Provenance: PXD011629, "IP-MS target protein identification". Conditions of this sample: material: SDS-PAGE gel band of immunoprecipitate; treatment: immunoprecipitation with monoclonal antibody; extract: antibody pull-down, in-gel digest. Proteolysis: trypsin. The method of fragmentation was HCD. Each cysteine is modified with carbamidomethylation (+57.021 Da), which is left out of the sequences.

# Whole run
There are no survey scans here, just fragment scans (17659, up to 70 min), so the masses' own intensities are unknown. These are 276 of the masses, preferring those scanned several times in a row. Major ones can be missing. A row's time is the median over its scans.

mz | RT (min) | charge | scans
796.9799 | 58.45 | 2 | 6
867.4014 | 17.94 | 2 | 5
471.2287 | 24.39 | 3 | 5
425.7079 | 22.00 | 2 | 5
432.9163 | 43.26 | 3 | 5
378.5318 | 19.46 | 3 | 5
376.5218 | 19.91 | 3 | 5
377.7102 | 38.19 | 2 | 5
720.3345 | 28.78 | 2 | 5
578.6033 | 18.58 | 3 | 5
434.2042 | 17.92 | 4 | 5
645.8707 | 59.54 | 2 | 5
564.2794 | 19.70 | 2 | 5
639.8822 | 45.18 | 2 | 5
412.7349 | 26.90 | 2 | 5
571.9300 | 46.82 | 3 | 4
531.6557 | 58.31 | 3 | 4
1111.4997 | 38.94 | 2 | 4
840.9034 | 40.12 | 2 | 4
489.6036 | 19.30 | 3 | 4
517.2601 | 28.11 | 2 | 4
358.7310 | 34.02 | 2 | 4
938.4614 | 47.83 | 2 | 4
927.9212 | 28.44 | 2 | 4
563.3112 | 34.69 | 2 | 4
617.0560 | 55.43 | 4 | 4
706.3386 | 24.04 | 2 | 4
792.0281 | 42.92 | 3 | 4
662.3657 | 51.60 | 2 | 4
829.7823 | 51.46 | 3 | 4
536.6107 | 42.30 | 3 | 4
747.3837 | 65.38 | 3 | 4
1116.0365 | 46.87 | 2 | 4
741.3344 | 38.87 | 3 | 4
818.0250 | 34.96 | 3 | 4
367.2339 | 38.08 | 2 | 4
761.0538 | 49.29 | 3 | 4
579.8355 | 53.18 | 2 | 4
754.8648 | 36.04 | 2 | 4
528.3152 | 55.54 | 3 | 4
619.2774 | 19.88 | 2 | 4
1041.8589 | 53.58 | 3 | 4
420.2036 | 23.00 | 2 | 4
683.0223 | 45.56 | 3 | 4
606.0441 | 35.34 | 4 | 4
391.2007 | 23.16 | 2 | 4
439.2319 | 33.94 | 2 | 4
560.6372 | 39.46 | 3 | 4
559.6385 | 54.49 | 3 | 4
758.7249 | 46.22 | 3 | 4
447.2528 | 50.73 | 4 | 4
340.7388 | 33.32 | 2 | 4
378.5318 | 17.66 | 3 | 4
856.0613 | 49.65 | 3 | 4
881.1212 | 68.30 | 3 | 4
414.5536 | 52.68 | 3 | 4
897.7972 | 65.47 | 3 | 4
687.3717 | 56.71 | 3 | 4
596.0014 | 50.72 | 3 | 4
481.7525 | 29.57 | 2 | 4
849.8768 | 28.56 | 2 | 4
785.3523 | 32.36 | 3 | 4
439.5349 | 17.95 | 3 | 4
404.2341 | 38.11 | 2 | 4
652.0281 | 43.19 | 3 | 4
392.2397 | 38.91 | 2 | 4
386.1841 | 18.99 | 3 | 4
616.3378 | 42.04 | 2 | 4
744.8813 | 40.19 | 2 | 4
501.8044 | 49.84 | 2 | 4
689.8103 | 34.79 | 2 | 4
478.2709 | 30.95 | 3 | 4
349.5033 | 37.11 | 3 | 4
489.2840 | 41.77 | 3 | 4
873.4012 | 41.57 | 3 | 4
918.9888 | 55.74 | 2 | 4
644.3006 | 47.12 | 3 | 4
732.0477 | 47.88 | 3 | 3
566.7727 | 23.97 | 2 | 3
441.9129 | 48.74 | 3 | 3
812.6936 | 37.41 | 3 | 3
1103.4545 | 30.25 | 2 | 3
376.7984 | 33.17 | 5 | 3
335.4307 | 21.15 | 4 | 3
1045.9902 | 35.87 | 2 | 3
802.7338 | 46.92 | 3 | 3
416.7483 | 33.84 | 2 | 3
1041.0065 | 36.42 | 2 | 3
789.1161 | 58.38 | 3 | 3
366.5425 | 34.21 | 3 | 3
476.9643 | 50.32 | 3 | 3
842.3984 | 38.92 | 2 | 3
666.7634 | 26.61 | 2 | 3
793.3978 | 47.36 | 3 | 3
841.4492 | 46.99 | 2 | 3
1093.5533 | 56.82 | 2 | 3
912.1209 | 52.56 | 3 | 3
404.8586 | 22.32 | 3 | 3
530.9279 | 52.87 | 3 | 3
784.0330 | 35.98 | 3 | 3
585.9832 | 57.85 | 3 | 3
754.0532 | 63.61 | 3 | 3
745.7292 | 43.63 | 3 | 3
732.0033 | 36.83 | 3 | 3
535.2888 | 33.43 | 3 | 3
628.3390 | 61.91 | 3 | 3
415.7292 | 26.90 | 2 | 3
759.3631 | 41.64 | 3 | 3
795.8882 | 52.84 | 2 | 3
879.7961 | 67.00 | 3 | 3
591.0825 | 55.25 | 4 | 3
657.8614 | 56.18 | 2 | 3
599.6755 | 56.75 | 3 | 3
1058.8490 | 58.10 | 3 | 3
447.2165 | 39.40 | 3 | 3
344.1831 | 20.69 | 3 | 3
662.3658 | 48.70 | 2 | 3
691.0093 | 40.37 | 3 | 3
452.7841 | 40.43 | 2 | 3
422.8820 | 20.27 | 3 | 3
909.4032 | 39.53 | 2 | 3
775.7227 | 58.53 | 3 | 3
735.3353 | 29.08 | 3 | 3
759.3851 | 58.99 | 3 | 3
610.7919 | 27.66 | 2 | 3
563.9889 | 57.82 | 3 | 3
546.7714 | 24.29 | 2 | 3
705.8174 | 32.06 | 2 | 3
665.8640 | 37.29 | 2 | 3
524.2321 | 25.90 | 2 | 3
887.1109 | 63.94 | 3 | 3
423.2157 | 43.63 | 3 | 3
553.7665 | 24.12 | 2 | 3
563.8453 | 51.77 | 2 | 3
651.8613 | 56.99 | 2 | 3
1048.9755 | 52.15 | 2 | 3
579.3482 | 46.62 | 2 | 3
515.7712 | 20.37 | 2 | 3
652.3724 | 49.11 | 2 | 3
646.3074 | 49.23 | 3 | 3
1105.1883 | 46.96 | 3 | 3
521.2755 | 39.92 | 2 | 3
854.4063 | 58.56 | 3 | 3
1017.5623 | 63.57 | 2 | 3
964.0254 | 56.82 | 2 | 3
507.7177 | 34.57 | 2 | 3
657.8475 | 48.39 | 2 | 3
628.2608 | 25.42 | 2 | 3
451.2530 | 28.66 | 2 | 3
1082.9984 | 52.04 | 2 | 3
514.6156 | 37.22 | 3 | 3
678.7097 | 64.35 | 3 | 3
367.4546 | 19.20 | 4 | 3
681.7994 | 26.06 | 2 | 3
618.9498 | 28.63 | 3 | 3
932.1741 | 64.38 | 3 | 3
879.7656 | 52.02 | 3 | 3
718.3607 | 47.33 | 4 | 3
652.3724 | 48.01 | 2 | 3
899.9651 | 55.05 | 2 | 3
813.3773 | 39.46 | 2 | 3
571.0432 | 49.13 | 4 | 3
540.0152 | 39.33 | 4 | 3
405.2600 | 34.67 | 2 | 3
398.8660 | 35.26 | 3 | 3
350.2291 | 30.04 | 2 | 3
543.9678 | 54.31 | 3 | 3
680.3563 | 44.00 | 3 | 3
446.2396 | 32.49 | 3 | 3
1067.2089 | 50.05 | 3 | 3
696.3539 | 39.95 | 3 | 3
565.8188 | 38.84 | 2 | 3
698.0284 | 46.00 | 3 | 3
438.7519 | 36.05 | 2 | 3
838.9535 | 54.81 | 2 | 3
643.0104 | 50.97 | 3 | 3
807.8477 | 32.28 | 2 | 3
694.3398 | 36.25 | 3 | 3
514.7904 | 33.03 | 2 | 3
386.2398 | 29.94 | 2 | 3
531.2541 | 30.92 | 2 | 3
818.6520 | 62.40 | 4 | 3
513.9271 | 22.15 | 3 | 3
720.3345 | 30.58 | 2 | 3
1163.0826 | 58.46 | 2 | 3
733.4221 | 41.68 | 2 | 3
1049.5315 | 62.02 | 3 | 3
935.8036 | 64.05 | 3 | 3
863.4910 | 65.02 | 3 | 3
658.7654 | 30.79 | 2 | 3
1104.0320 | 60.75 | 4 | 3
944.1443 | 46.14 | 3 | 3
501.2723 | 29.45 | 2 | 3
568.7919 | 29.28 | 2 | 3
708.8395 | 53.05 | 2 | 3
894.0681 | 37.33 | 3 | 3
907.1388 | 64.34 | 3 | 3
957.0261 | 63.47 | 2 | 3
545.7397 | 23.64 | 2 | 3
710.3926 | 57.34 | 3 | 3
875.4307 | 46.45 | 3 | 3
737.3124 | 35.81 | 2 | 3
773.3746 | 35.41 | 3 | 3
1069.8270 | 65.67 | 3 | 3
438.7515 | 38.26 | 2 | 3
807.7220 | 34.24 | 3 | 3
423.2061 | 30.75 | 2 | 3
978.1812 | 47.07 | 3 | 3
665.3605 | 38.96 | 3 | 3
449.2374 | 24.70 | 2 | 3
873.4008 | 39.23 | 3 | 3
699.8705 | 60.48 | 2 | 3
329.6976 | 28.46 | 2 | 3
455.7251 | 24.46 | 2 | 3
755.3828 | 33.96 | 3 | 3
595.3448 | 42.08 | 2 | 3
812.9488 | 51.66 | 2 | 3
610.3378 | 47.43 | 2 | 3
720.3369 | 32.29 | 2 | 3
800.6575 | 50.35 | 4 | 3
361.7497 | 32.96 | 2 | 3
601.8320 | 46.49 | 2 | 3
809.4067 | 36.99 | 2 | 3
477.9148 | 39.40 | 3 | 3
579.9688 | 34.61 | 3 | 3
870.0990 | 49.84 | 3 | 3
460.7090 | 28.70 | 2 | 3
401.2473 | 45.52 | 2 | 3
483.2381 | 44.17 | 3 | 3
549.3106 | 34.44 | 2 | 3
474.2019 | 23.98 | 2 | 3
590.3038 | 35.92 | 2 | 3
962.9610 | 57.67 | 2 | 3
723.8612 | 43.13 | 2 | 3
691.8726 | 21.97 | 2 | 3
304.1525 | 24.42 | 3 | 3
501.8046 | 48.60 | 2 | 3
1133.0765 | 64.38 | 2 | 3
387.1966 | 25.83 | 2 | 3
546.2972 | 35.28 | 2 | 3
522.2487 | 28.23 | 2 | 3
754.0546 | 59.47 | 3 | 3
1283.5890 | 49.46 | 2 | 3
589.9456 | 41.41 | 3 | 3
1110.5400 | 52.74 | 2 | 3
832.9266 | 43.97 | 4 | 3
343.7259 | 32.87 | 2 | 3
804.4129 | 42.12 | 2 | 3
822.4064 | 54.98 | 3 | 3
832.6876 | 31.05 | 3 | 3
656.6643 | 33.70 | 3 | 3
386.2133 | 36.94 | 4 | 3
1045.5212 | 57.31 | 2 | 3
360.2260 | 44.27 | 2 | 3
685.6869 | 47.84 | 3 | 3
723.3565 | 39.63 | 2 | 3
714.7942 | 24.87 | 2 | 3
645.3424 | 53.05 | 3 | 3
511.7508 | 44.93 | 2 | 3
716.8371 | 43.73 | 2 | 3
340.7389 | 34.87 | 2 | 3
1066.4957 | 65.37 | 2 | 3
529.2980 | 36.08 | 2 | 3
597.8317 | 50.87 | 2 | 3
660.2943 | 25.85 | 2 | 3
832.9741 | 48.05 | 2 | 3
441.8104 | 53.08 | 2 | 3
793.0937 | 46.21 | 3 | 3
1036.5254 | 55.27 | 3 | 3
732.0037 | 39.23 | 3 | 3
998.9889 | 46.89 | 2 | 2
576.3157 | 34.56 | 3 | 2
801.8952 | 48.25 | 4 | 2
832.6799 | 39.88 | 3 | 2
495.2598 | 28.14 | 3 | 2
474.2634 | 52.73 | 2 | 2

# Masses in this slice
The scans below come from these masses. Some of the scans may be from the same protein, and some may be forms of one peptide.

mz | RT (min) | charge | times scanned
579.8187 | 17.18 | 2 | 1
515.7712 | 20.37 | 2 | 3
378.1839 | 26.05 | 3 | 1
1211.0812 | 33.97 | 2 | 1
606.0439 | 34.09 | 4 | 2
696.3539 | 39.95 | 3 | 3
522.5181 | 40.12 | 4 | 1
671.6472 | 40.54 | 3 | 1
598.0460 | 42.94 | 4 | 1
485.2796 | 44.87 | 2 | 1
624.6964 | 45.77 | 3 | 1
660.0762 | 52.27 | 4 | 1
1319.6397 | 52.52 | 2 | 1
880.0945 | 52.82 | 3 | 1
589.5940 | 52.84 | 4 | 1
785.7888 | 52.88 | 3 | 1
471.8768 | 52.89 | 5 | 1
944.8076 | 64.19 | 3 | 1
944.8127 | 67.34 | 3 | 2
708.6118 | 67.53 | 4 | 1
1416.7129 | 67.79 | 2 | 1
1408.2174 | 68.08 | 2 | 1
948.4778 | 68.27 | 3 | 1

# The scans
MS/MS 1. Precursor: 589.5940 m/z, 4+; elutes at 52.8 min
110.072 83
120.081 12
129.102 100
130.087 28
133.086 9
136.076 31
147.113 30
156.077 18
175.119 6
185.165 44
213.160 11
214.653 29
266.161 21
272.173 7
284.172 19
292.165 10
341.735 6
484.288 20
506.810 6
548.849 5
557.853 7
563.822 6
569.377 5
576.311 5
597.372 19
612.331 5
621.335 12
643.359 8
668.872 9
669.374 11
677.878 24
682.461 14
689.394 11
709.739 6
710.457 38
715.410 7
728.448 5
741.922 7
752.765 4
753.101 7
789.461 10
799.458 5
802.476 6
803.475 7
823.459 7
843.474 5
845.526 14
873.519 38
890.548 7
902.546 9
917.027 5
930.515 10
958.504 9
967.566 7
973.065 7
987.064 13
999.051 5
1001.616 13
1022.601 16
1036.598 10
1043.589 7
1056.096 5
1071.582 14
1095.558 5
Assigned peaks: 147.113 = y1, 284.172 = y2, 643.359 = y5, 799.458 = y6, 563.822 = y9^2+, 621.335 = y10^2+, 677.878 = y11^2+, 741.922 = y12^2+, 823.459 = y13^2+, 752.765 = y18^3+, 213.160 = b2, 484.288 = b4, 597.372 = b5, 710.457 = b6, 873.519 = b7, 1001.616 = b8, 557.853 = b9^2+, 987.064 = b16^2+, 1036.598 = b17^2+, 129.102 = y1-H2O, 130.087 = y1-NH3, 266.161 = y2-H2O, 612.331 = y10-H2O^2+, 668.872 = y11-H2O^2+, 548.849 = b9-H2O^2+, 185.165 = a2, 569.377 = a5, 682.461 = a6, 845.526 = a7, 292.165 = internal YK, 110.072 = imm. H, 136.076 = imm. Y, 669.374 = y11-H2O^2+ isotope, 753.101 = y18^3+ isotope
Proposed peptides:
- VIDRILYKLDDLVRPYVHK [0.99]

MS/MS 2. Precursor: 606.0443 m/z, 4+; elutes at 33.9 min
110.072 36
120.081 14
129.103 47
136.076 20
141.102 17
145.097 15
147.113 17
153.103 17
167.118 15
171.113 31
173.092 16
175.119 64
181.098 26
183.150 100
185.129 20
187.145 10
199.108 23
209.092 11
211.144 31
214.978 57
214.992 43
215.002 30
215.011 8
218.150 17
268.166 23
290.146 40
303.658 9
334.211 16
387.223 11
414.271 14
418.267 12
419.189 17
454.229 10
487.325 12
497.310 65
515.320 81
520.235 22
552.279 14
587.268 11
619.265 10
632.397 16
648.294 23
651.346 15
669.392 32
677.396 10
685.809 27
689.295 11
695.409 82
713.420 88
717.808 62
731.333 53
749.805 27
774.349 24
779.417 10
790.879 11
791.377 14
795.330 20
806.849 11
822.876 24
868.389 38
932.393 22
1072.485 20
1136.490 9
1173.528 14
Assigned peaks: 175.119 = y1, 290.146 = y2, 419.189 = y3, 520.235 = y4, 648.294 = y5, 795.330 = y6, 932.393 = y7, 1136.490 = y9, 619.265 = y10^2+, 749.805 = y13^2+, 414.271 = b4, 515.320 = b5, 713.420 = b7, 731.333 = y6-CH4SO, 868.389 = y7-CH4SO, 1072.485 = y9-CH4SO, 1173.528 = y10-CH4SO, 587.268 = y10-CH4SO^2+, 717.808 = y13-CH4SO^2+, 497.310 = b5-H2O, 695.409 = b7-H2O, 487.325 = a5, 268.166 = internal PLG, 387.223 = internal LTAT, 110.072 = imm. H, 120.081 = imm. F
Proposed peptides:
- KLTATPTPLGGM[+15.9949]TGFHM[+15.9949]QTEDR [0.99]
Probably mixed in: TAIHEVM[+15.9949]EQQTISIAK/3 at m/z 605.65, with 147.113 = y1, 173.092 = b2, 218.150 = y2, 418.267 = y4, 552.279 = b5, 632.397 = y6, 651.346 = b6

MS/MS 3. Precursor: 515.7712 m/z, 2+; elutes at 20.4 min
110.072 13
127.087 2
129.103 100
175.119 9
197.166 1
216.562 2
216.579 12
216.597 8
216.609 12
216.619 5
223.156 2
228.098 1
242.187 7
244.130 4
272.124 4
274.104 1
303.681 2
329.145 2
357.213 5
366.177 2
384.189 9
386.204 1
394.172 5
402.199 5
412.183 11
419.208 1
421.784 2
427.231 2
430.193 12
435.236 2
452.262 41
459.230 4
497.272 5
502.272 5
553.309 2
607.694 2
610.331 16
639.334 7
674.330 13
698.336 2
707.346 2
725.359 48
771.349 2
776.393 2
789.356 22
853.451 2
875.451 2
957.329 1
Assigned peaks: 175.119 = y1, 419.208 = y3, 674.330 = y6, 789.356 = y7, 459.230 = y8^2+, 242.187 = b2, 357.213 = b3, 452.262 = y4-CH4SO, 553.309 = y5-CH4SO, 610.331 = y6-CH4SO, 725.359 = y7-CH4SO, 771.349 = y7-H2O, 853.451 = y8-CH4SO, 427.231 = y8-CH4SO^2+, 497.272 = b5-H2O
Proposed peptides:
- IKN[+0.9840]GTPPM[+15.9949]R [0.98]

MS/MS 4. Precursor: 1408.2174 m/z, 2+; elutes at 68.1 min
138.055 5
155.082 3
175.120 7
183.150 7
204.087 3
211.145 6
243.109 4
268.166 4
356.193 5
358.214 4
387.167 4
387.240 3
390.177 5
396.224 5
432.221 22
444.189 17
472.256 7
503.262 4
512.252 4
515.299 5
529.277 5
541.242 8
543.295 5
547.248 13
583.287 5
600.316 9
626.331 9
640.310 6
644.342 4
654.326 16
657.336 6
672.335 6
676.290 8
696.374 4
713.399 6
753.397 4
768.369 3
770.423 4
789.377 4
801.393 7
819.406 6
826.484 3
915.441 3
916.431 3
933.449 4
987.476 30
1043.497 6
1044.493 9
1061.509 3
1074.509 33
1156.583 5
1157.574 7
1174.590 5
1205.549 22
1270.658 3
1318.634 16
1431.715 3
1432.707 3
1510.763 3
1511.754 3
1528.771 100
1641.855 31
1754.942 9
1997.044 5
Assigned peaks: 175.120 = y1, 432.221 = y3, 547.248 = y4, 676.290 = y5, 789.377 = y6, 987.476 = y8, 1074.509 = y9, 1205.549 = y10, 1318.634 = y11, 1431.715 = y12, 1528.771 = y13, 1641.855 = y14, 1754.942 = y15, 1997.044 = y17, 672.335 = b7, 819.406 = b8, 933.449 = b9, 1061.509 = b10, 1174.590 = b11, 1510.763 = y13-H2O, 1511.754 = y13-NH3, 387.167 = b4-H2O, 444.189 = b5-H2O, 541.242 = b6-H2O, 654.326 = b7-H2O, 801.393 = b8-H2O, 915.441 = b9-H2O, 1043.497 = b10-H2O, 1156.583 = b11-H2O, 1157.574 = b11-NH3, 1270.658 = b12-NH3, 644.342 = a7, 155.082 = internal GP, 183.150 = internal PL-CO, 211.145 = internal PL, 243.109 = internal NQ, 268.166 = internal GPL, 356.193 = internal NQI, 358.214 = internal PLF, 390.177 = internal FNQ, 472.256 = internal PLFN, 503.262 = internal LFNQ, 600.316 = internal PLFNQ, 713.399 = internal PLFNQI, 1432.707 = y12 isotope
Proposed peptides:
- EFGAGPLFNQILPLLMSPTLEDQER [0.99]

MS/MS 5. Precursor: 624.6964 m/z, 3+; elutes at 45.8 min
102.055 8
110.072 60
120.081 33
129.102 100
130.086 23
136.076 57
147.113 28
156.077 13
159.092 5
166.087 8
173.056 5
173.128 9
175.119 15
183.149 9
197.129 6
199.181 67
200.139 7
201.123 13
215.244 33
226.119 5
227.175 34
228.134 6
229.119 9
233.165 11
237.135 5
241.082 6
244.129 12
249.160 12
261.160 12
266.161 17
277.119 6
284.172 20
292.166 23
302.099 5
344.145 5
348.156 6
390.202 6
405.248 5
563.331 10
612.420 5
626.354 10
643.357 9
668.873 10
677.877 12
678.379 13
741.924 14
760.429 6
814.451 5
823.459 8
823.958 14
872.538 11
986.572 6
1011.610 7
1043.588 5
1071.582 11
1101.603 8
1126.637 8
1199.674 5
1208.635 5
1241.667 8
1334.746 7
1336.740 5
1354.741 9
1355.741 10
Against scan 1, this peptide measures about 483.28 Da lighter. Recurring here: that scan's y1, y2, y5, y11^2+, y12^2+ and y13^2+. Moved by the same mass: scan 1's b6 to 227.175 (b2 here).
Assigned peaks: 147.113 = y1, 284.172 = y2, 643.357 = y5, 1011.610 = y8, 1126.637 = y9, 1241.667 = y10, 1354.741 = y11, 677.877 = y11^2+, 741.924 = y12^2+, 823.459 = y13^2+, 227.175 = b2, 129.102 = y1-H2O, 130.086 = y1-NH3, 266.161 = y2-H2O, 1336.740 = y11-H2O, 668.873 = y11-H2O^2+, 814.451 = y13-H2O^2+, 199.181 = a2, 201.123 = internal LD-CO, 229.119 = internal LD, 237.135 = internal VH, 292.166 = internal YK, 344.145 = internal LDD, 405.248 = internal LYK, 110.072 = imm. H, 136.076 = imm. Y, 678.379 = y11^2+ isotope, 823.958 = y13^2+ isotope, 1355.741 = y11 isotope
Proposed peptides:
- ILYKLDDLVRPYVHK [0.99]

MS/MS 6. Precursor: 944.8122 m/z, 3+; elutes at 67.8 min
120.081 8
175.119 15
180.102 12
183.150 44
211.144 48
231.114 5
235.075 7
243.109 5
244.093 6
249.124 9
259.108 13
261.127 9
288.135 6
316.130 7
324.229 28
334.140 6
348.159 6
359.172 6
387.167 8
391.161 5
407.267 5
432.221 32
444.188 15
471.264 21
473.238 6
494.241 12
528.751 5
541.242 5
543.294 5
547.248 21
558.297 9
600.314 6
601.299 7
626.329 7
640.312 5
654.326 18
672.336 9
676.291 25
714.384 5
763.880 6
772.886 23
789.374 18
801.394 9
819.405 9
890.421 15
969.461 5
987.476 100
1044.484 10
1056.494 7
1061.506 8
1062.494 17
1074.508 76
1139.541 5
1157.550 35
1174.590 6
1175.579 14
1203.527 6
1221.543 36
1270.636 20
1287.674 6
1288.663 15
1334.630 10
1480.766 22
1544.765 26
Against scan 4, this peptide measures about 16.99 Da heavier. Shared peaks include scan 4's b8, y1, y3, y4, y5, y6, y8 and y9.
Assigned peaks: 175.119 = y1, 432.221 = y3, 547.248 = y4, 676.291 = y5, 789.374 = y6, 890.421 = y7, 987.476 = y8, 494.241 = y8^2+, 1074.508 = y9, 1221.543 = y10, 1334.630 = y11, 1544.765 = y13, 772.886 = y13^2+, 334.140 = b3, 672.336 = b7, 819.405 = b8, 1062.494 = b10, 1175.579 = b11, 1288.663 = b12, 969.461 = y8-H2O, 1056.494 = y9-H2O, 528.751 = y9-H2O^2+, 1157.550 = y10-CH4SO, 1203.527 = y10-H2O, 1270.636 = y11-CH4SO, 1480.766 = y13-CH4SO, 763.880 = y13-H2O^2+, 259.108 = b2-H2O, 316.130 = b3-H2O, 387.167 = b4-H2O, 444.188 = b5-H2O, 541.242 = b6-H2O, 654.326 = b7-H2O, 801.394 = b8-H2O, 1044.484 = b10-H2O, 249.124 = a2, 183.150 = internal PL-CO, 211.144 = internal PL, 235.075 = internal M[+15.9949]S, 244.093 = internal N[+0.9840]Q, 261.127 = internal LM[+15.9949], 324.229 = internal ILP, 348.159 = internal LM[+15.9949]S, 391.161 = internal FN[+0.9840]Q, 471.264 = internal PLLM[+15.9949], 473.238 = internal PLFN[+0.9840], 558.297 = internal PLLM[+15.9949]S, 601.299 = internal PLFN[+0.9840]Q, 714.384 = internal PLFN[+0.9840]QI, 120.081 = imm. F
Proposed peptides:
- EFGAGPLFN[+0.9840]QILPLLM[+15.9949]SPTLEDQER [0.70]
- EFGAGPLFNQ[+0.9840]ILPLLM[+15.9949]SPTLEDQER [0.20]
- EFGAGPLFNQILPLLM[+15.9949]SPTLEDQER as its M+1 isotope [0.10]

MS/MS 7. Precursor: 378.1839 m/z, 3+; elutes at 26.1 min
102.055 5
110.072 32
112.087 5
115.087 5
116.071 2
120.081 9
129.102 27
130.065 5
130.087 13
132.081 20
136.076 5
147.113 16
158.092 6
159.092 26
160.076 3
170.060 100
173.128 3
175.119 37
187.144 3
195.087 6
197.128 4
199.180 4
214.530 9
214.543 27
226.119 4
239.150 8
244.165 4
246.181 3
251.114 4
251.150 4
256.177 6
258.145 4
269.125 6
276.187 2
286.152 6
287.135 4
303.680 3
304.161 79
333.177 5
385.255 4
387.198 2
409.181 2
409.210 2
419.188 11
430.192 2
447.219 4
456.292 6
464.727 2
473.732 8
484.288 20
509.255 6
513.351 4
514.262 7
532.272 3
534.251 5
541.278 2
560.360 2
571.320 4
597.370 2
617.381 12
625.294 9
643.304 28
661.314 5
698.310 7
Assigned peaks: 175.119 = y1, 304.161 = y2, 419.188 = y3, 532.272 = y4, 661.314 = y5, 409.210 = y6^2+, 473.732 = y7^2+, 158.092 = y1-NH3, 286.152 = y2-H2O, 287.135 = y2-NH3, 514.262 = y4-H2O, 643.304 = y5-H2O, 464.727 = y7-H2O^2+, 102.055 = imm. E, 112.087 = imm. R-NH3, 159.092 = imm. W
Proposed peptides:
- WEREIDER [0.99]

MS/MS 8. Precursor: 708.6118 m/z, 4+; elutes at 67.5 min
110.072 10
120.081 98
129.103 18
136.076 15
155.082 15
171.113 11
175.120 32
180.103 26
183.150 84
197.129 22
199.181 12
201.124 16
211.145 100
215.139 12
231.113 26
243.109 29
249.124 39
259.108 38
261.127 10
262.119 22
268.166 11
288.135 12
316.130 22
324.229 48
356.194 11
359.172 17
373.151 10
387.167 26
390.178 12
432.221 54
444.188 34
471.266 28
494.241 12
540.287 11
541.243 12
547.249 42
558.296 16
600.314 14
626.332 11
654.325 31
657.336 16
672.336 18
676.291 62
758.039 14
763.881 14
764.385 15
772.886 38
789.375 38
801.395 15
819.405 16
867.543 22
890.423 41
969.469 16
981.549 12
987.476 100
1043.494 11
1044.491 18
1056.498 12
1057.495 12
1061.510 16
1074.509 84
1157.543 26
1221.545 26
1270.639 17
Against scan 4, this peptide measures about 16.00 Da heavier. Shared peaks include that scan's b10, y1, y3, y4, y5, y6, y8 and y9. Moved by the same mass: scan 4's y10 to 1221.545.
Assigned peaks: 175.120 = y1, 432.221 = y3, 547.249 = y4, 676.291 = y5, 789.375 = y6, 890.423 = y7, 987.476 = y8, 494.241 = y8^2+, 1074.509 = y9, 1221.545 = y10, 772.886 = y13^2+, 672.336 = b7, 819.405 = b8, 1061.510 = b10, 969.469 = y8-H2O, 1056.498 = y9-H2O, 1157.543 = y10-CH4SO, 763.881 = y13-H2O^2+, 259.108 = b2-H2O, 316.130 = b3-H2O, 387.167 = b4-H2O, 444.188 = b5-H2O, 541.243 = b6-H2O, 654.325 = b7-H2O, 801.395 = b8-H2O, 1043.494 = b10-H2O, 1270.639 = b12-NH3, 249.124 = a2, 155.082 = internal GP, 183.150 = internal PL-CO, 197.129 = internal TL-H2O, 211.145 = internal PL, 215.139 = internal TL, 243.109 = internal NQ, 261.127 = internal LM[+15.9949], 262.119 = internal FN, 268.166 = internal GPL, 324.229 = internal ILP, 356.194 = internal NQI, 390.178 = internal FNQ, 471.266 = internal PLLM[+15.9949], 558.296 = internal PLLM[+15.9949]S, 600.314 = internal PLFNQ, 120.081 = imm. F, 764.385 = y13-H2O^2+ isotope, 1057.495 = y9-H2O isotope
Proposed peptides:
- EFGAGPLFNQILPLLM[+15.9949]SPTLEDQER [0.99]

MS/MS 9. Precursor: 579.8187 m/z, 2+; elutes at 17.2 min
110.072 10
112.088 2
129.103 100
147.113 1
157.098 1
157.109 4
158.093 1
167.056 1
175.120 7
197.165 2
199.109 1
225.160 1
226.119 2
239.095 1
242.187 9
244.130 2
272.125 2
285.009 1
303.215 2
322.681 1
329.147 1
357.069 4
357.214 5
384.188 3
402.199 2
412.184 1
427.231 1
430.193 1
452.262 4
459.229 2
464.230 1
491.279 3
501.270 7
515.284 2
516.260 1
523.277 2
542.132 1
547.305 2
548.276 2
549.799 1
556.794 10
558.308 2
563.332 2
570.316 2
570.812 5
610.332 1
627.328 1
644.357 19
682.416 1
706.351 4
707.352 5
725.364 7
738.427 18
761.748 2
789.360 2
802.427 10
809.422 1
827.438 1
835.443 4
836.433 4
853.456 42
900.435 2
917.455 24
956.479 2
Relative to scan 3, this peptide measures about 128.10 Da heavier. Shared peaks include scan 3's b2 and b3. Shifted by that mass, divided by the ion's charge: scan 3's y1 to 303.215 (y2 here), y3 to 547.305 (y4 here), y6 to 802.427 (y7 here), y7 to 917.455 (y8 here), y8^2+ to 523.277 (y9^2+ here).
Assigned peaks: 147.113 = y1, 303.215 = y2, 547.305 = y4, 644.357 = y5, 322.681 = y5^2+, 802.427 = y7, 917.455 = y8, 459.229 = y8^2+, 523.277 = y9^2+, 242.187 = b2, 357.214 = b3, 515.284 = b5, 129.103 = y1-H2O, 627.328 = y5-NH3, 738.427 = y7-CH4SO, 853.456 = y8-CH4SO, 900.435 = y8-NH3, 427.231 = y8-CH4SO^2+, 491.279 = y9-CH4SO^2+, 225.160 = b2-NH3, 570.812 = precursor-H2O^2+, 402.199 = internal KN[+0.9840]GT, 112.088 = imm. R-NH3
Proposed peptides:
- IKN[+0.9840]GTPPM[+15.9949]RK [0.95]

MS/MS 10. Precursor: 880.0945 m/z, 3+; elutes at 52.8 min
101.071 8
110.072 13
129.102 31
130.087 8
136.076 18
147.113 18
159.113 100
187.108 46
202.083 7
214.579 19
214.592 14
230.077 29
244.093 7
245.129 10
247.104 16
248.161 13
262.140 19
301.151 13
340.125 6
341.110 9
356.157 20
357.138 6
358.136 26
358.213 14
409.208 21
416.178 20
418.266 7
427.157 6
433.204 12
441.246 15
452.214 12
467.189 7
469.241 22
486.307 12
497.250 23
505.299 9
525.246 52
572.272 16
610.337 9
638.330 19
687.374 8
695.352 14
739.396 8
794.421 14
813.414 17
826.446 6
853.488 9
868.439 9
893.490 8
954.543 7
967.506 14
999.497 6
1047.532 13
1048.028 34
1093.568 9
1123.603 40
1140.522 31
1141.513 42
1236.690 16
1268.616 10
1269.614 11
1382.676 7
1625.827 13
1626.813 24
Assigned peaks: 147.113 = y1, 262.140 = y2, 409.208 = y3, 572.272 = y4, 813.414 = y6, 1140.522 = y9, 1268.616 = y10, 1625.827 = y13, 999.497 = y17^2+, 1048.028 = y18^2+, 187.108 = b2, 301.151 = b3, 416.178 = b4, 129.102 = y1-H2O, 130.087 = y1-NH3, 159.113 = a2, 357.138 = internal PSGN[+0.9840], 358.136 = internal NDQ, 358.213 = internal LPF, 486.307 = internal PFLK, 101.071 = imm. Q, 136.076 = imm. Y, 1269.614 = y10 isotope
Proposed peptides:
- SVNDQPSGN[+0.9840]LPFLKPDDIQYFDK [0.65]
- another sequence or form [0.35]

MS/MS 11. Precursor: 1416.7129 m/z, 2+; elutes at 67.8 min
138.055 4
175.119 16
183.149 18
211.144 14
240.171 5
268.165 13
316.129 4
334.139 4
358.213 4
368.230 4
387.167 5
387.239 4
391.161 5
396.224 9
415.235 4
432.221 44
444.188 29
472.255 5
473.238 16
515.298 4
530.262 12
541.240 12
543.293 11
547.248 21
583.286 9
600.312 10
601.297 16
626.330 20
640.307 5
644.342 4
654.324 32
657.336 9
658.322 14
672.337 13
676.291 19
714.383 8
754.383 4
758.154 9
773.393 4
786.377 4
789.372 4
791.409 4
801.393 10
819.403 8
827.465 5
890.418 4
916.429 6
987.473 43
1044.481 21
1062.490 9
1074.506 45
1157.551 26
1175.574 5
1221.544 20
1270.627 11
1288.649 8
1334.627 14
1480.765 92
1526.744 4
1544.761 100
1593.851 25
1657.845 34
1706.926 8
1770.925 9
Compared with scan 8, this peptide measures about 0.99 Da heavier. Recurring here: scan 8's y3, y4, y5, y6, y7, y8, y9 and y10. Shifted by that mass: that scan's b10 to 1062.490.
Assigned peaks: 175.119 = y1, 432.221 = y3, 547.248 = y4, 676.291 = y5, 789.372 = y6, 890.418 = y7, 987.473 = y8, 1074.506 = y9, 1221.544 = y10, 1334.627 = y11, 1544.761 = y13, 1657.845 = y14, 1770.925 = y15, 334.139 = b3, 672.337 = b7, 819.403 = b8, 1062.490 = b10, 1175.574 = b11, 1288.649 = b12, 1270.627 = y11-CH4SO, 1480.765 = y13-CH4SO, 1526.744 = y13-H2O, 1593.851 = y14-CH4SO, 1706.926 = y15-CH4SO, 316.129 = b3-H2O, 387.167 = b4-H2O, 444.188 = b5-H2O, 541.240 = b6-H2O, 654.324 = b7-H2O, 801.393 = b8-H2O, 916.429 = b9-H2O, 1044.481 = b10-H2O, 1157.551 = b11-H2O, 644.342 = a7, 791.409 = a8, 183.149 = internal PL-CO, 211.144 = internal PL, 268.165 = internal GPL, 358.213 = internal PLF, 391.161 = internal FN[+0.9840]Q, 415.235 = internal GPLF, 473.238 = internal PLFN[+0.9840], 601.297 = internal PLFN[+0.9840]Q, 714.383 = internal PLFN[+0.9840]QI
Proposed peptides:
- EFGAGPLFN[+0.9840]QILPLLM[+15.9949]SPTLEDQER [0.85]
- EFGAGPLFNQ[+0.9840]ILPLLM[+15.9949]SPTLEDQER [0.10]
The peaks do not settle the modification site.

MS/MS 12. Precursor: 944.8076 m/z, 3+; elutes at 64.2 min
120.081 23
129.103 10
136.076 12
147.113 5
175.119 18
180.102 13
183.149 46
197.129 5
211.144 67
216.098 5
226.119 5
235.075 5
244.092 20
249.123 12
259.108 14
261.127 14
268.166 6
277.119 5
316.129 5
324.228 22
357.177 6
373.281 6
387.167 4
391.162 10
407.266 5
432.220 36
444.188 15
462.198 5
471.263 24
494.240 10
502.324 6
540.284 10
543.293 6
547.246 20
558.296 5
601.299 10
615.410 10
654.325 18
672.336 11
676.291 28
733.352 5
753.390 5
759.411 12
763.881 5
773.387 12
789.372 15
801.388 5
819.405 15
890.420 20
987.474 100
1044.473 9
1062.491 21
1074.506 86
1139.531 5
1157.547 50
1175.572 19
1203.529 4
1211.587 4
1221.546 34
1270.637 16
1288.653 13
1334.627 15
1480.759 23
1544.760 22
The same neutral mass as scan 11, at another charge, but 4 min earlier. Shared peaks include scan 11's y5, y6, y7, y8, y9, y10, y11 and y13.
Assigned peaks: 175.119 = y1, 432.220 = y3, 547.246 = y4, 676.291 = y5, 789.372 = y6, 890.420 = y7, 987.474 = y8, 494.240 = y8^2+, 1074.506 = y9, 1221.546 = y10, 1334.627 = y11, 1544.760 = y13, 277.119 = b2, 462.198 = b5, 672.336 = b7, 819.405 = b8, 1062.491 = b10, 1175.572 = b11, 1288.653 = b12, 1157.547 = y10-CH4SO, 1203.529 = y10-H2O, 1480.759 = y13-CH4SO, 763.881 = y13-H2O^2+, 259.108 = b2-H2O, 316.129 = b3-H2O, 387.167 = b4-H2O, 444.188 = b5-H2O, 654.325 = b7-H2O, 801.388 = b8-H2O, 1044.473 = b10-H2O, 1270.637 = b12-H2O, 249.123 = a2, 183.149 = internal PL-CO, 211.144 = internal PL, 216.098 = internal N[+0.9840]Q-CO, 226.119 = internal AGP, 235.075 = internal M[+15.9949]S, 244.092 = internal N[+0.9840]Q, 261.127 = internal LM[+15.9949], 268.166 = internal GPL, 324.228 = internal ILP, 357.177 = internal N[+0.9840]QI, 391.162 = internal FN[+0.9840]Q, 471.263 = internal PLLM[+15.9949], 558.296 = internal PLLM[+15.9949]S, 601.299 = internal PLFN[+0.9840]Q, 120.081 = imm. F
Proposed peptides:
- EFGAGPLFN[+0.9840]QILPLLM[+15.9949]SPTLEDQER [0.75]
- EFGAGPLFNQ[+0.9840]ILPLLM[+15.9949]SPTLEDQER [0.20]
The peaks do not settle the modification site.

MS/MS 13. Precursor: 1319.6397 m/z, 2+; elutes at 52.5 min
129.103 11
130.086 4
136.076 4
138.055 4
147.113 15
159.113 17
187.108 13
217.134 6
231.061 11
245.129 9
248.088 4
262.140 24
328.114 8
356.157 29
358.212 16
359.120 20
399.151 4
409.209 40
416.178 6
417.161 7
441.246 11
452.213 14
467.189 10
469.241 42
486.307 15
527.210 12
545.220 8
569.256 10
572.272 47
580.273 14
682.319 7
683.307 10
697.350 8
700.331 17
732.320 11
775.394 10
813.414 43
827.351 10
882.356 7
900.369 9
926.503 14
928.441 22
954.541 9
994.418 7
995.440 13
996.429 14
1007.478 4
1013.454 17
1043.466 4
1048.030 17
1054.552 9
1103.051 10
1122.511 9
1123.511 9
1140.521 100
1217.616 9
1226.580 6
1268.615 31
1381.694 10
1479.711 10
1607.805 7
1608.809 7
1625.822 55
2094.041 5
Assigned peaks: 147.113 = y1, 262.140 = y2, 409.209 = y3, 572.272 = y4, 700.331 = y5, 813.414 = y6, 928.441 = y7, 1043.466 = y8, 1140.521 = y9, 1268.615 = y10, 1381.694 = y11, 1625.822 = y13, 2094.041 = y18, 1226.580 = y21^2+, 187.108 = b2, 417.161 = b4, 545.220 = b5, 900.369 = b9, 1013.454 = b10, 129.103 = y1-H2O, 130.086 = y1-NH3, 682.319 = y5-H2O, 683.307 = y5-NH3, 1122.511 = y9-H2O, 1607.805 = y13-H2O, 1608.809 = y13-NH3, 1103.051 = y19-NH3^2+, 399.151 = b4-H2O, 527.210 = b5-H2O, 882.356 = b9-H2O, 995.440 = b10-H2O, 996.429 = b10-NH3, 159.113 = a2, 217.134 = internal PF-CO, 231.061 = internal N[+0.9840]D, 245.129 = internal PF, 328.114 = internal PDD, 356.157 = internal PSGN, 358.212 = internal LPF, 359.120 = internal N[+0.9840]DQ, 469.241 = internal PSGNL, 486.307 = internal PFLK, 569.256 = internal PDDIQ, 732.320 = internal PDDIQY, 136.076 = imm. Y, 1123.511 = y9-H2O isotope
Proposed peptides:
- SVN[+0.9840]DQPSGNLPFLKPDDIQYFDK [0.85]
- SVNDQ[+0.9840]PSGNLPFLKPDDIQYFDK [0.10]
The peaks do not settle the modification site.

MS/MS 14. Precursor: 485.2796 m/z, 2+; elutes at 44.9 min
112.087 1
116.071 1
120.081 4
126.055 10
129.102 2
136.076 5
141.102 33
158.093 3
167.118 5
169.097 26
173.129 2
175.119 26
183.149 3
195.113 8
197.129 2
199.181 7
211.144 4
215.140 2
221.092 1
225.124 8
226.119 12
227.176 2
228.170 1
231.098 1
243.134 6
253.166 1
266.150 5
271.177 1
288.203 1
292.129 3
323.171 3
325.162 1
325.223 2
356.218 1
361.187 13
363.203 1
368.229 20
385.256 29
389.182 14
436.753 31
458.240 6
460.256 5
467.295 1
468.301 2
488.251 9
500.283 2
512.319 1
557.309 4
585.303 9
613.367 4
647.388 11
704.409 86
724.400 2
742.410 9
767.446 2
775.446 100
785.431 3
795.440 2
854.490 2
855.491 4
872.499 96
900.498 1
Assigned peaks: 175.119 = y1, 288.203 = y2, 385.256 = y3, 647.388 = y5, 704.409 = y6, 775.446 = y7, 872.499 = y8, 436.753 = y8^2+, 195.113 = b2, 266.150 = b3, 323.171 = b4, 585.303 = b6, 795.440 = b8, 158.093 = y1-NH3, 271.177 = y2-NH3, 368.229 = y3-NH3, 467.295 = y4-NH3, 167.118 = a2, 557.309 = a6, 767.446 = a8, 141.102 = internal PA-CO, 169.097 = internal PA, 183.149 = internal PI-CO, 197.129 = internal VP, 211.144 = internal PI, 221.092 = internal GY, 226.119 = internal PAG, 292.129 = internal AGY, 389.182 = internal PAGY, 488.251 = internal PAGYV, 112.087 = imm. R-NH3, 136.076 = imm. Y
Proposed peptides:
- PPAGYVPIR [0.99]

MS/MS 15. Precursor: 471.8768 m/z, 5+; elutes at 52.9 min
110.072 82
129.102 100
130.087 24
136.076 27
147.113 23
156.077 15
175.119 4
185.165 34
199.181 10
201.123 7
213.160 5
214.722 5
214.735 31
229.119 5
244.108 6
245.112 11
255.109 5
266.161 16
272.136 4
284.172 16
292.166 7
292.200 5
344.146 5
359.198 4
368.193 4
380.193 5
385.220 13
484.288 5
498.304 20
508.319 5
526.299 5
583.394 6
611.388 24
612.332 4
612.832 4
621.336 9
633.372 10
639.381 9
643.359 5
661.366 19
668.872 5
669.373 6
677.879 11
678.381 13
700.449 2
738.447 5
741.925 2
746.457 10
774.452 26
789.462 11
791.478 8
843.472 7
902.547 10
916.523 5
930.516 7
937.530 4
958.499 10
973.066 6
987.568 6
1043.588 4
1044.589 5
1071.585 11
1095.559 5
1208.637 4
Same neutral mass as scan 1, in a different charge state and at about the same time. Recurring here: scan 1's b2, b4, y1, y2, y5, y10^2+, y11^2+ and y12^2+.
Assigned peaks: 147.113 = y1, 284.172 = y2, 643.359 = y5, 621.336 = y10^2+, 677.879 = y11^2+, 741.925 = y12^2+, 213.160 = b2, 484.288 = b4, 129.102 = y1-H2O, 130.087 = y1-NH3, 266.161 = y2-H2O, 612.332 = y10-H2O^2+, 668.872 = y11-H2O^2+, 185.165 = a2, 344.146 = internal LDD, 385.220 = internal IDR, 498.304 = internal IDRI, 110.072 = imm. H, 136.076 = imm. Y, 612.832 = y10-H2O^2+ isotope, 669.373 = y11-H2O^2+ isotope, 678.381 = y11^2+ isotope
Proposed peptides:
- VIDRILYKLDDLVRPYVHK [0.90]

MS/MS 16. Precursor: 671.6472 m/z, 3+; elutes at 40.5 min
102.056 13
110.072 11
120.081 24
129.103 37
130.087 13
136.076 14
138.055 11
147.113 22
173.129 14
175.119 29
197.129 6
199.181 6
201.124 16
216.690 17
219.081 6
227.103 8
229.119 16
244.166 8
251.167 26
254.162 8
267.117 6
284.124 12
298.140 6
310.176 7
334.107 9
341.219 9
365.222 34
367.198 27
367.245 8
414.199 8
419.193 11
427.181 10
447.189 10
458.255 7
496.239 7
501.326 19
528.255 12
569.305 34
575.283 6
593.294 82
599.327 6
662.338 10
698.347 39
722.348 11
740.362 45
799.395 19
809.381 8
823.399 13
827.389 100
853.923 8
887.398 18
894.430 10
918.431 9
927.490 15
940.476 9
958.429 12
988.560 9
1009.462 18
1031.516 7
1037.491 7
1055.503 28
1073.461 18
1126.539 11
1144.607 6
Assigned peaks: 147.113 = y1, 310.176 = y2, 367.198 = y3, 496.239 = y4, 593.294 = y5, 740.362 = y6, 887.398 = y7, 958.429 = y8, 1073.461 = y9, 254.162 = b2, 367.245 = b3, 569.305 = b5, 698.347 = b6, 827.389 = b7, 414.199 = b7^2+, 940.476 = b8, 1055.503 = b9, 528.255 = b9^2+, 1126.539 = b10, 129.103 = y1-H2O, 130.087 = y1-NH3, 575.283 = y5-H2O, 722.348 = y6-H2O, 823.399 = y7-CH4SO, 1009.462 = y9-CH4SO, 175.119 = b3-H2O^2+, 809.381 = b7-H2O, 1037.491 = b9-H2O, 799.395 = a7, 173.129 = internal LS-CO, 201.124 = internal LS, 219.081 = internal AM[+15.9949], 227.103 = internal PE, 229.119 = internal LD, 284.124 = internal PEG, 334.107 = internal DAM[+15.9949], 447.189 = internal LDAM[+15.9949], 102.056 = imm. E, 120.081 = imm. F, 136.076 = imm. Y
Proposed peptides:
- RPLSDEELDAM[+15.9949]FPEGYK [0.99]

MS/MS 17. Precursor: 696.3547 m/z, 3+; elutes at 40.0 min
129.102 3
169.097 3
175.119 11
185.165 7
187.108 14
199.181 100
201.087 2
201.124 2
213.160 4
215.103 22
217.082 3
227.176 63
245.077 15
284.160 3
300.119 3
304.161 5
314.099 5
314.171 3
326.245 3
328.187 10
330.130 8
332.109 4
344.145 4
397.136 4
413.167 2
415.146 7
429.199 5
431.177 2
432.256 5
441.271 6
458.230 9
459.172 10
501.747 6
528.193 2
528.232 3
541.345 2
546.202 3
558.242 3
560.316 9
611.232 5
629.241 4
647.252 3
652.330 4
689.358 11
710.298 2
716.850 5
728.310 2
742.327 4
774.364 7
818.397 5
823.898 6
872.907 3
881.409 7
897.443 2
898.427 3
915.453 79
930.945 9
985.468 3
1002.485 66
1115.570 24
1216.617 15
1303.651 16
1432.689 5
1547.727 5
Assigned peaks: 175.119 = y1, 304.161 = y2, 432.256 = y3, 560.316 = y4, 689.358 = y5, 818.397 = y6, 915.453 = y7, 458.230 = y7^2+, 1002.485 = y8, 501.747 = y8^2+, 1115.570 = y9, 1216.617 = y10, 1303.651 = y11, 652.330 = y11^2+, 1432.689 = y12, 716.850 = y12^2+, 1547.727 = y13, 774.364 = y13^2+, 823.898 = y14^2+, 881.409 = y15^2+, 930.945 = y16^2+, 227.176 = b2, 326.245 = b3, 441.271 = b4, 897.443 = y7-H2O, 898.427 = y7-NH3, 985.468 = y8-NH3, 199.181 = a2, 185.165 = internal LV-CO, 187.108 = internal VD-CO, 201.124 = internal LS, 213.160 = internal LV, 215.103 = internal VD, 217.082 = internal ES, 245.077 = internal DE, 314.099 = internal DES-H2O, 314.171 = internal VDV, 328.187 = internal LVD, 330.130 = internal DVD, 332.109 = internal DES, 344.145 = internal VDE, 429.199 = internal VDVD, 431.177 = internal VDES, 459.172 = internal DVDE
Proposed peptides:
- LLVDVDESTLSPEEQKER [0.99]

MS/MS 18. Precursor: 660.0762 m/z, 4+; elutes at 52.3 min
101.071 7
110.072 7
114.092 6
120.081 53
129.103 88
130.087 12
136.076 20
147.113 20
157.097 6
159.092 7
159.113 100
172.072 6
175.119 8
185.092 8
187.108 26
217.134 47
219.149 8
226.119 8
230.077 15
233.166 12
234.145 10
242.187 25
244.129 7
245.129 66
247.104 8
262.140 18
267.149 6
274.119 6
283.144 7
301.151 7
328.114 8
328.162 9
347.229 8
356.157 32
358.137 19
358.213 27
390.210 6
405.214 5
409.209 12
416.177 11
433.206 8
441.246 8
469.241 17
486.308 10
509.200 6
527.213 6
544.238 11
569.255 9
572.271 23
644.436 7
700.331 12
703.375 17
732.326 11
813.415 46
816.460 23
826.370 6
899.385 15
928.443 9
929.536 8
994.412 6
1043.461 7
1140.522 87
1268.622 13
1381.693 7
Relative to scan 13, the neutral mass is about 0.99 Da lighter. Recurring here: that scan's y4, y5, y6, y7, y8, y9, y10 and y11. Shifted by that mass: scan 13's b4 to 416.177, b5 to 544.238, b9 to 899.385.
Assigned peaks: 147.113 = y1, 262.140 = y2, 409.209 = y3, 572.271 = y4, 700.331 = y5, 813.415 = y6, 928.443 = y7, 1043.461 = y8, 1140.522 = y9, 1268.622 = y10, 1381.693 = y11, 187.108 = b2, 301.151 = b3, 416.177 = b4, 544.238 = b5, 899.385 = b9, 129.103 = y1-H2O, 130.087 = y1-NH3, 244.129 = y2-H2O, 527.213 = b5-NH3, 159.113 = a2, 157.097 = internal PS-CO, 172.072 = internal GN, 185.092 = internal PS, 217.134 = internal PF-CO, 226.119 = internal QP, 230.077 = internal ND, 242.187 = internal LK, 245.129 = internal PF, 328.114 = internal PDD, 356.157 = internal PSGN, 358.137 = internal NDQ, 358.213 = internal LPF, 405.214 = internal IQY, 469.241 = internal PSGNL, 486.308 = internal PFLK, 569.255 = internal PDDIQ, 732.326 = internal PDDIQY, 101.071 = imm. Q, 120.081 = imm. F, 136.076 = imm. Y
Proposed peptides:
- SVNDQPSGNLPFLKPDDIQYFDK [0.99]

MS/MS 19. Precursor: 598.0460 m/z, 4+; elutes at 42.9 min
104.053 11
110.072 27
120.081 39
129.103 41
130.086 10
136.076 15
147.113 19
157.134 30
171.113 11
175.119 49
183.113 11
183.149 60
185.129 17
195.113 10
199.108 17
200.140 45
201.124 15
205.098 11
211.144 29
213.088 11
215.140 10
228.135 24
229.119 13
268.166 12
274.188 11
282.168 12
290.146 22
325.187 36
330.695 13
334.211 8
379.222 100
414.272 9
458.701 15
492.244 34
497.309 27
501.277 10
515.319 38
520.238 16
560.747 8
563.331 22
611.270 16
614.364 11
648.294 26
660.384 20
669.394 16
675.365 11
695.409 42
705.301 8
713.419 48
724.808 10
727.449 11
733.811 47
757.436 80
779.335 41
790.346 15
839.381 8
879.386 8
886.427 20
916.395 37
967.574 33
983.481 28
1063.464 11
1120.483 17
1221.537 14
Relative to scan 2, this peptide measures about 31.99 Da lighter. Recurring here: that scan's b4, b5, b7, y1, y2, y4 and y5. Shifted by that mass, divided by the ion's charge: scan 2's y13^2+ to 733.811.
Assigned peaks: 175.119 = y1, 290.146 = y2, 520.238 = y4, 648.294 = y5, 779.335 = y6, 916.395 = y7, 458.701 = y7^2+, 1063.464 = y8, 1120.483 = y9, 560.747 = y9^2+, 1221.537 = y10, 611.270 = y10^2+, 705.301 = y12^2+, 733.811 = y13^2+, 790.346 = y14^2+, 414.272 = b4, 515.319 = b5, 713.419 = b7, 724.808 = y13-H2O^2+, 497.309 = b5-H2O, 695.409 = b7-H2O, 228.135 = internal LGG, 268.166 = internal PLG, 325.187 = internal PLGG, 104.053 = imm. M, 110.072 = imm. H, 120.081 = imm. F
Proposed peptides:
- KLTATPTPLGGMTGFHMQTEDR [0.99]

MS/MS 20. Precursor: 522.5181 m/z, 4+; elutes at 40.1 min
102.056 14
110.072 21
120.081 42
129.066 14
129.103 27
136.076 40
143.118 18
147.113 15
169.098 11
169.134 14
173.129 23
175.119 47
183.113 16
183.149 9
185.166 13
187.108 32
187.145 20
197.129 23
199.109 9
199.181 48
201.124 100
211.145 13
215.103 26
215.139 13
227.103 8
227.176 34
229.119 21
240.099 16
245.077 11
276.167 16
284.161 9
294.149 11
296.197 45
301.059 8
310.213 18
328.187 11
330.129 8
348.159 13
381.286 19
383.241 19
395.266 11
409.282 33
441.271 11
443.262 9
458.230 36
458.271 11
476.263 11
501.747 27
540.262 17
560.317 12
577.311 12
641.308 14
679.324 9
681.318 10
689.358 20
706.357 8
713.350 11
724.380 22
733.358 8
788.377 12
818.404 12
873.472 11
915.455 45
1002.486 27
Same neutral mass as scan 17, at another charge and at about the same time. Recurring here: scan 17's y1, y4, y5, y6, y7, y7^2+, y8 and y8^2+.
Assigned peaks: 175.119 = y1, 560.317 = y4, 689.358 = y5, 818.404 = y6, 915.455 = y7, 458.230 = y7^2+, 1002.486 = y8, 501.747 = y8^2+, 227.176 = b2, 441.271 = b4, 199.181 = a2, 328.187 = internal LVD, 330.129 = internal DVD, 102.056 = imm. E
Proposed peptides:
- LLVDVDESTLSPEEQKER [0.90]

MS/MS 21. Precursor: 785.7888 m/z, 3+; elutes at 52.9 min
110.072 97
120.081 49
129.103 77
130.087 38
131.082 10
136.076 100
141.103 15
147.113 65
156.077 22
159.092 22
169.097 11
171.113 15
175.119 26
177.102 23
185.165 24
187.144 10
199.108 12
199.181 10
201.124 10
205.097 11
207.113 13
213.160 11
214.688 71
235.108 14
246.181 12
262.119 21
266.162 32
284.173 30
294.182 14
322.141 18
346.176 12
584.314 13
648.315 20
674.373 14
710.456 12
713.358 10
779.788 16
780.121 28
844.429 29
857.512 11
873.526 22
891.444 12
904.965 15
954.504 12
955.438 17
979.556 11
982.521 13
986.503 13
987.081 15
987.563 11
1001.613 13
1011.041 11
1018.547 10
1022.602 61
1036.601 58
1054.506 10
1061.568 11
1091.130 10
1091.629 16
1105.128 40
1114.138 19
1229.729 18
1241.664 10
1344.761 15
The same neutral mass as scan 1, in a different charge state and at about the same time. Recurring here: scan 1's b2, b6, b7, b8, b17^2+, y1 and y2.
Assigned peaks: 147.113 = y1, 284.173 = y2, 1241.664 = y10, 213.160 = b2, 710.456 = b6, 873.526 = b7, 1001.613 = b8, 1229.729 = b10, 1344.761 = b11, 1036.601 = b17^2+, 1105.128 = b18^2+, 129.103 = y1-H2O, 130.087 = y1-NH3, 266.162 = y2-H2O, 185.165 = a2, 779.788 = precursor-H2O^3+, 780.121 = precursor-NH3^3+, 110.072 = imm. H, 136.076 = imm. Y
Proposed peptides:
- VIDRILYKLDDLVRPYVHK [0.99]

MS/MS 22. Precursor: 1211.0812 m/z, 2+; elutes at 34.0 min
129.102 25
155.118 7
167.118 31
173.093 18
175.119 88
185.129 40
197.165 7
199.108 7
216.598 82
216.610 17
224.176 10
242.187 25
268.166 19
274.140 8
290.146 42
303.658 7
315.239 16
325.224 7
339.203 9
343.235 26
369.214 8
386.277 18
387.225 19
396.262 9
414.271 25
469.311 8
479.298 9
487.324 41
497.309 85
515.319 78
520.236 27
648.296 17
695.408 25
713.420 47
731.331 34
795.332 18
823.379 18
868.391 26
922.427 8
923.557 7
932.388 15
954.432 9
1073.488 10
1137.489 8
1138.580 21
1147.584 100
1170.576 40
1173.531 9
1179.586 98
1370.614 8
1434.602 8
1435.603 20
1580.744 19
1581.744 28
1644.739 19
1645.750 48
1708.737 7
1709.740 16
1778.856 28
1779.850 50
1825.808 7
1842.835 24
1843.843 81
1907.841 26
Same neutral mass as scan 2, in a different charge state and at about the same time. Shared peaks include that scan's b5, b7, y1, y2, y4, y5, y6 and y7.
Assigned peaks: 175.119 = y1, 290.146 = y2, 520.236 = y4, 648.296 = y5, 795.332 = y6, 932.388 = y7, 1708.737 = y15, 242.187 = b2, 343.235 = b3, 414.271 = b4, 515.319 = b5, 713.420 = b7, 923.557 = b9, 731.331 = y6-CH4SO, 868.391 = y7-CH4SO, 1173.531 = y10-CH4SO, 1434.602 = y13-CH4SO, 1644.739 = y15-CH4SO, 1842.835 = y17-CH4SO, 224.176 = b2-H2O, 325.224 = b3-H2O, 396.262 = b4-H2O, 497.309 = b5-H2O, 695.408 = b7-H2O, 315.239 = a3, 386.277 = a4, 487.324 = a5, 268.166 = internal PLG, 274.140 = internal TAT, 369.214 = internal TPLG, 387.225 = internal LTAT
Proposed peptides:
- KLTATPTPLGGM[+15.9949]TGFHM[+15.9949]QTEDR [0.99]

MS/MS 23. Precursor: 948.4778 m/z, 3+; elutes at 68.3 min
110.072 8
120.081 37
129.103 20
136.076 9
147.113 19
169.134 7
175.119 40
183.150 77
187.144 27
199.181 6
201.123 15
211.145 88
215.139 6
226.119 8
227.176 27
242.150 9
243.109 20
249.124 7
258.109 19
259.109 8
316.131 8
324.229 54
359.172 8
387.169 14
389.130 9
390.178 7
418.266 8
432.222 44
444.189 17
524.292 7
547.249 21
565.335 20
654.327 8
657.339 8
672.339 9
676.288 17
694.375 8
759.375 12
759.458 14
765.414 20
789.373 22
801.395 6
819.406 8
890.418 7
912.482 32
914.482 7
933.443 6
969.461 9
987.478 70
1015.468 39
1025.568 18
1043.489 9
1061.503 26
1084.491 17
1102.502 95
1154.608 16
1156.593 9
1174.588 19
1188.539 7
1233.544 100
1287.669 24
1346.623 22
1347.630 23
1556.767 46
Relative to scan 4, the neutral mass is about 27.99 Da heavier. Recurring here: scan 4's b10, b11, y1, y3, y4, y5, y6 and y8. Shifted by that mass: that scan's y9 to 1102.502, y10 to 1233.544, y11 to 1346.623, y13 to 1556.767.
Assigned peaks: 175.119 = y1, 432.222 = y3, 547.249 = y4, 676.288 = y5, 789.373 = y6, 890.418 = y7, 987.478 = y8, 1102.502 = y9, 1233.544 = y10, 1346.623 = y11, 1556.767 = y13, 672.339 = b7, 819.406 = b8, 933.443 = b9, 1061.503 = b10, 1174.588 = b11, 1287.669 = b12, 969.461 = y8-H2O, 1084.491 = y9-H2O, 259.109 = b2-H2O, 316.131 = b3-H2O, 387.169 = b4-H2O, 444.189 = b5-H2O, 654.327 = b7-H2O, 801.395 = b8-H2O, 1043.489 = b10-H2O, 1156.593 = b11-H2O, 249.124 = a2, 183.150 = internal PL-CO, 187.144 = internal TL-CO, 199.181 = internal IL-CO, 211.145 = internal PL, 215.139 = internal TL, 226.119 = internal AGP, 227.176 = internal IL, 242.150 = internal QI, 243.109 = internal NQ, 258.109 = internal QE, 324.229 = internal ILP, 390.178 = internal FNQ, 120.081 = imm. F, 1347.630 = y11 isotope
Proposed peptides:
- EFGAGPLFNQILPLLMS[+27.9949]PTLEDQER [0.90]

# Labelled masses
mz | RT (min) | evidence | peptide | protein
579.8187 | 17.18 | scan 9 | IKN[+0.9840]GTPPM[+15.9949]RK | SF3B1
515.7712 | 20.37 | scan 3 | IKN[+0.9840]GTPPM[+15.9949]R | SF3B1
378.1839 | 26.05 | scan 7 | WEREIDER | SF3B1
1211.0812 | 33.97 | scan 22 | KLTATPTPLGGM[+15.9949]TGFHM[+15.9949]QTEDR | SF3B1
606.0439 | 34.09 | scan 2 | KLTATPTPLGGM[+15.9949]TGFHM[+15.9949]QTEDR | SF3B1
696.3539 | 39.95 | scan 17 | LLVDVDESTLSPEEQKER | SF3B1
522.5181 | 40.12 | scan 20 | LLVDVDESTLSPEEQKER | SF3B1
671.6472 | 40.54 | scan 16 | RPLSDEELDAM[+15.9949]FPEGYK | SF3B1
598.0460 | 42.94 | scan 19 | KLTATPTPLGGMTGFHMQTEDR | SF3B1
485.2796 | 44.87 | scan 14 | PPAGYVPIR | SF3B1
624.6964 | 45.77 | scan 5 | ILYKLDDLVRPYVHK | SF3B1
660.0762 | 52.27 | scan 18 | SVNDQPSGNLPFLKPDDIQYFDK | SF3B1
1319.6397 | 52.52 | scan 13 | SVN[+0.9840]DQPSGNLPFLKPDDIQYFDK (site uncertain) | SF3B1
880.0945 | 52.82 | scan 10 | SVNDQPSGN[+0.9840]LPFLKPDDIQYFDK (uncertain) | SF3B1, if the peptide is right
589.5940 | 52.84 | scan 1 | VIDRILYKLDDLVRPYVHK | SF3B1
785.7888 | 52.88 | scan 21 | VIDRILYKLDDLVRPYVHK | SF3B1
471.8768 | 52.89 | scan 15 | VIDRILYKLDDLVRPYVHK | SF3B1
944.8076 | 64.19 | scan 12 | EFGAGPLFN[+0.9840]QILPLLM[+15.9949]SPTLEDQER (site uncertain) | SF3B1
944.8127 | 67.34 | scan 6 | EFGAGPLFN[+0.9840]QILPLLM[+15.9949]SPTLEDQER (modification uncertain) | SF3B1
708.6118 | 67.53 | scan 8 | EFGAGPLFNQILPLLM[+15.9949]SPTLEDQER | SF3B1
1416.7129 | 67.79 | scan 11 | EFGAGPLFN[+0.9840]QILPLLM[+15.9949]SPTLEDQER (site uncertain) | SF3B1
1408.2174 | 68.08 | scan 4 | EFGAGPLFNQILPLLMSPTLEDQER | SF3B1
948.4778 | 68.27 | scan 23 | EFGAGPLFNQILPLLMS[+27.9949]PTLEDQER | SF3B1

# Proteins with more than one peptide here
- Scans 1, 2, 3, 4, 5, 6, 7, 8, 9, 11, 12, 13, 14, 15, 16, 17, 18, 19, 20, 21, 22 and 23: 11 peptides of Splicing factor 3B subunit 1 (SF3B1, O75533, Homo sapiens). These scans cover residues 388-395, 397-413, 417-425, 430-451, 455-495, 504-513, 525-549 and 555-573 of its 1304 residues. Scan 10 may belong here too.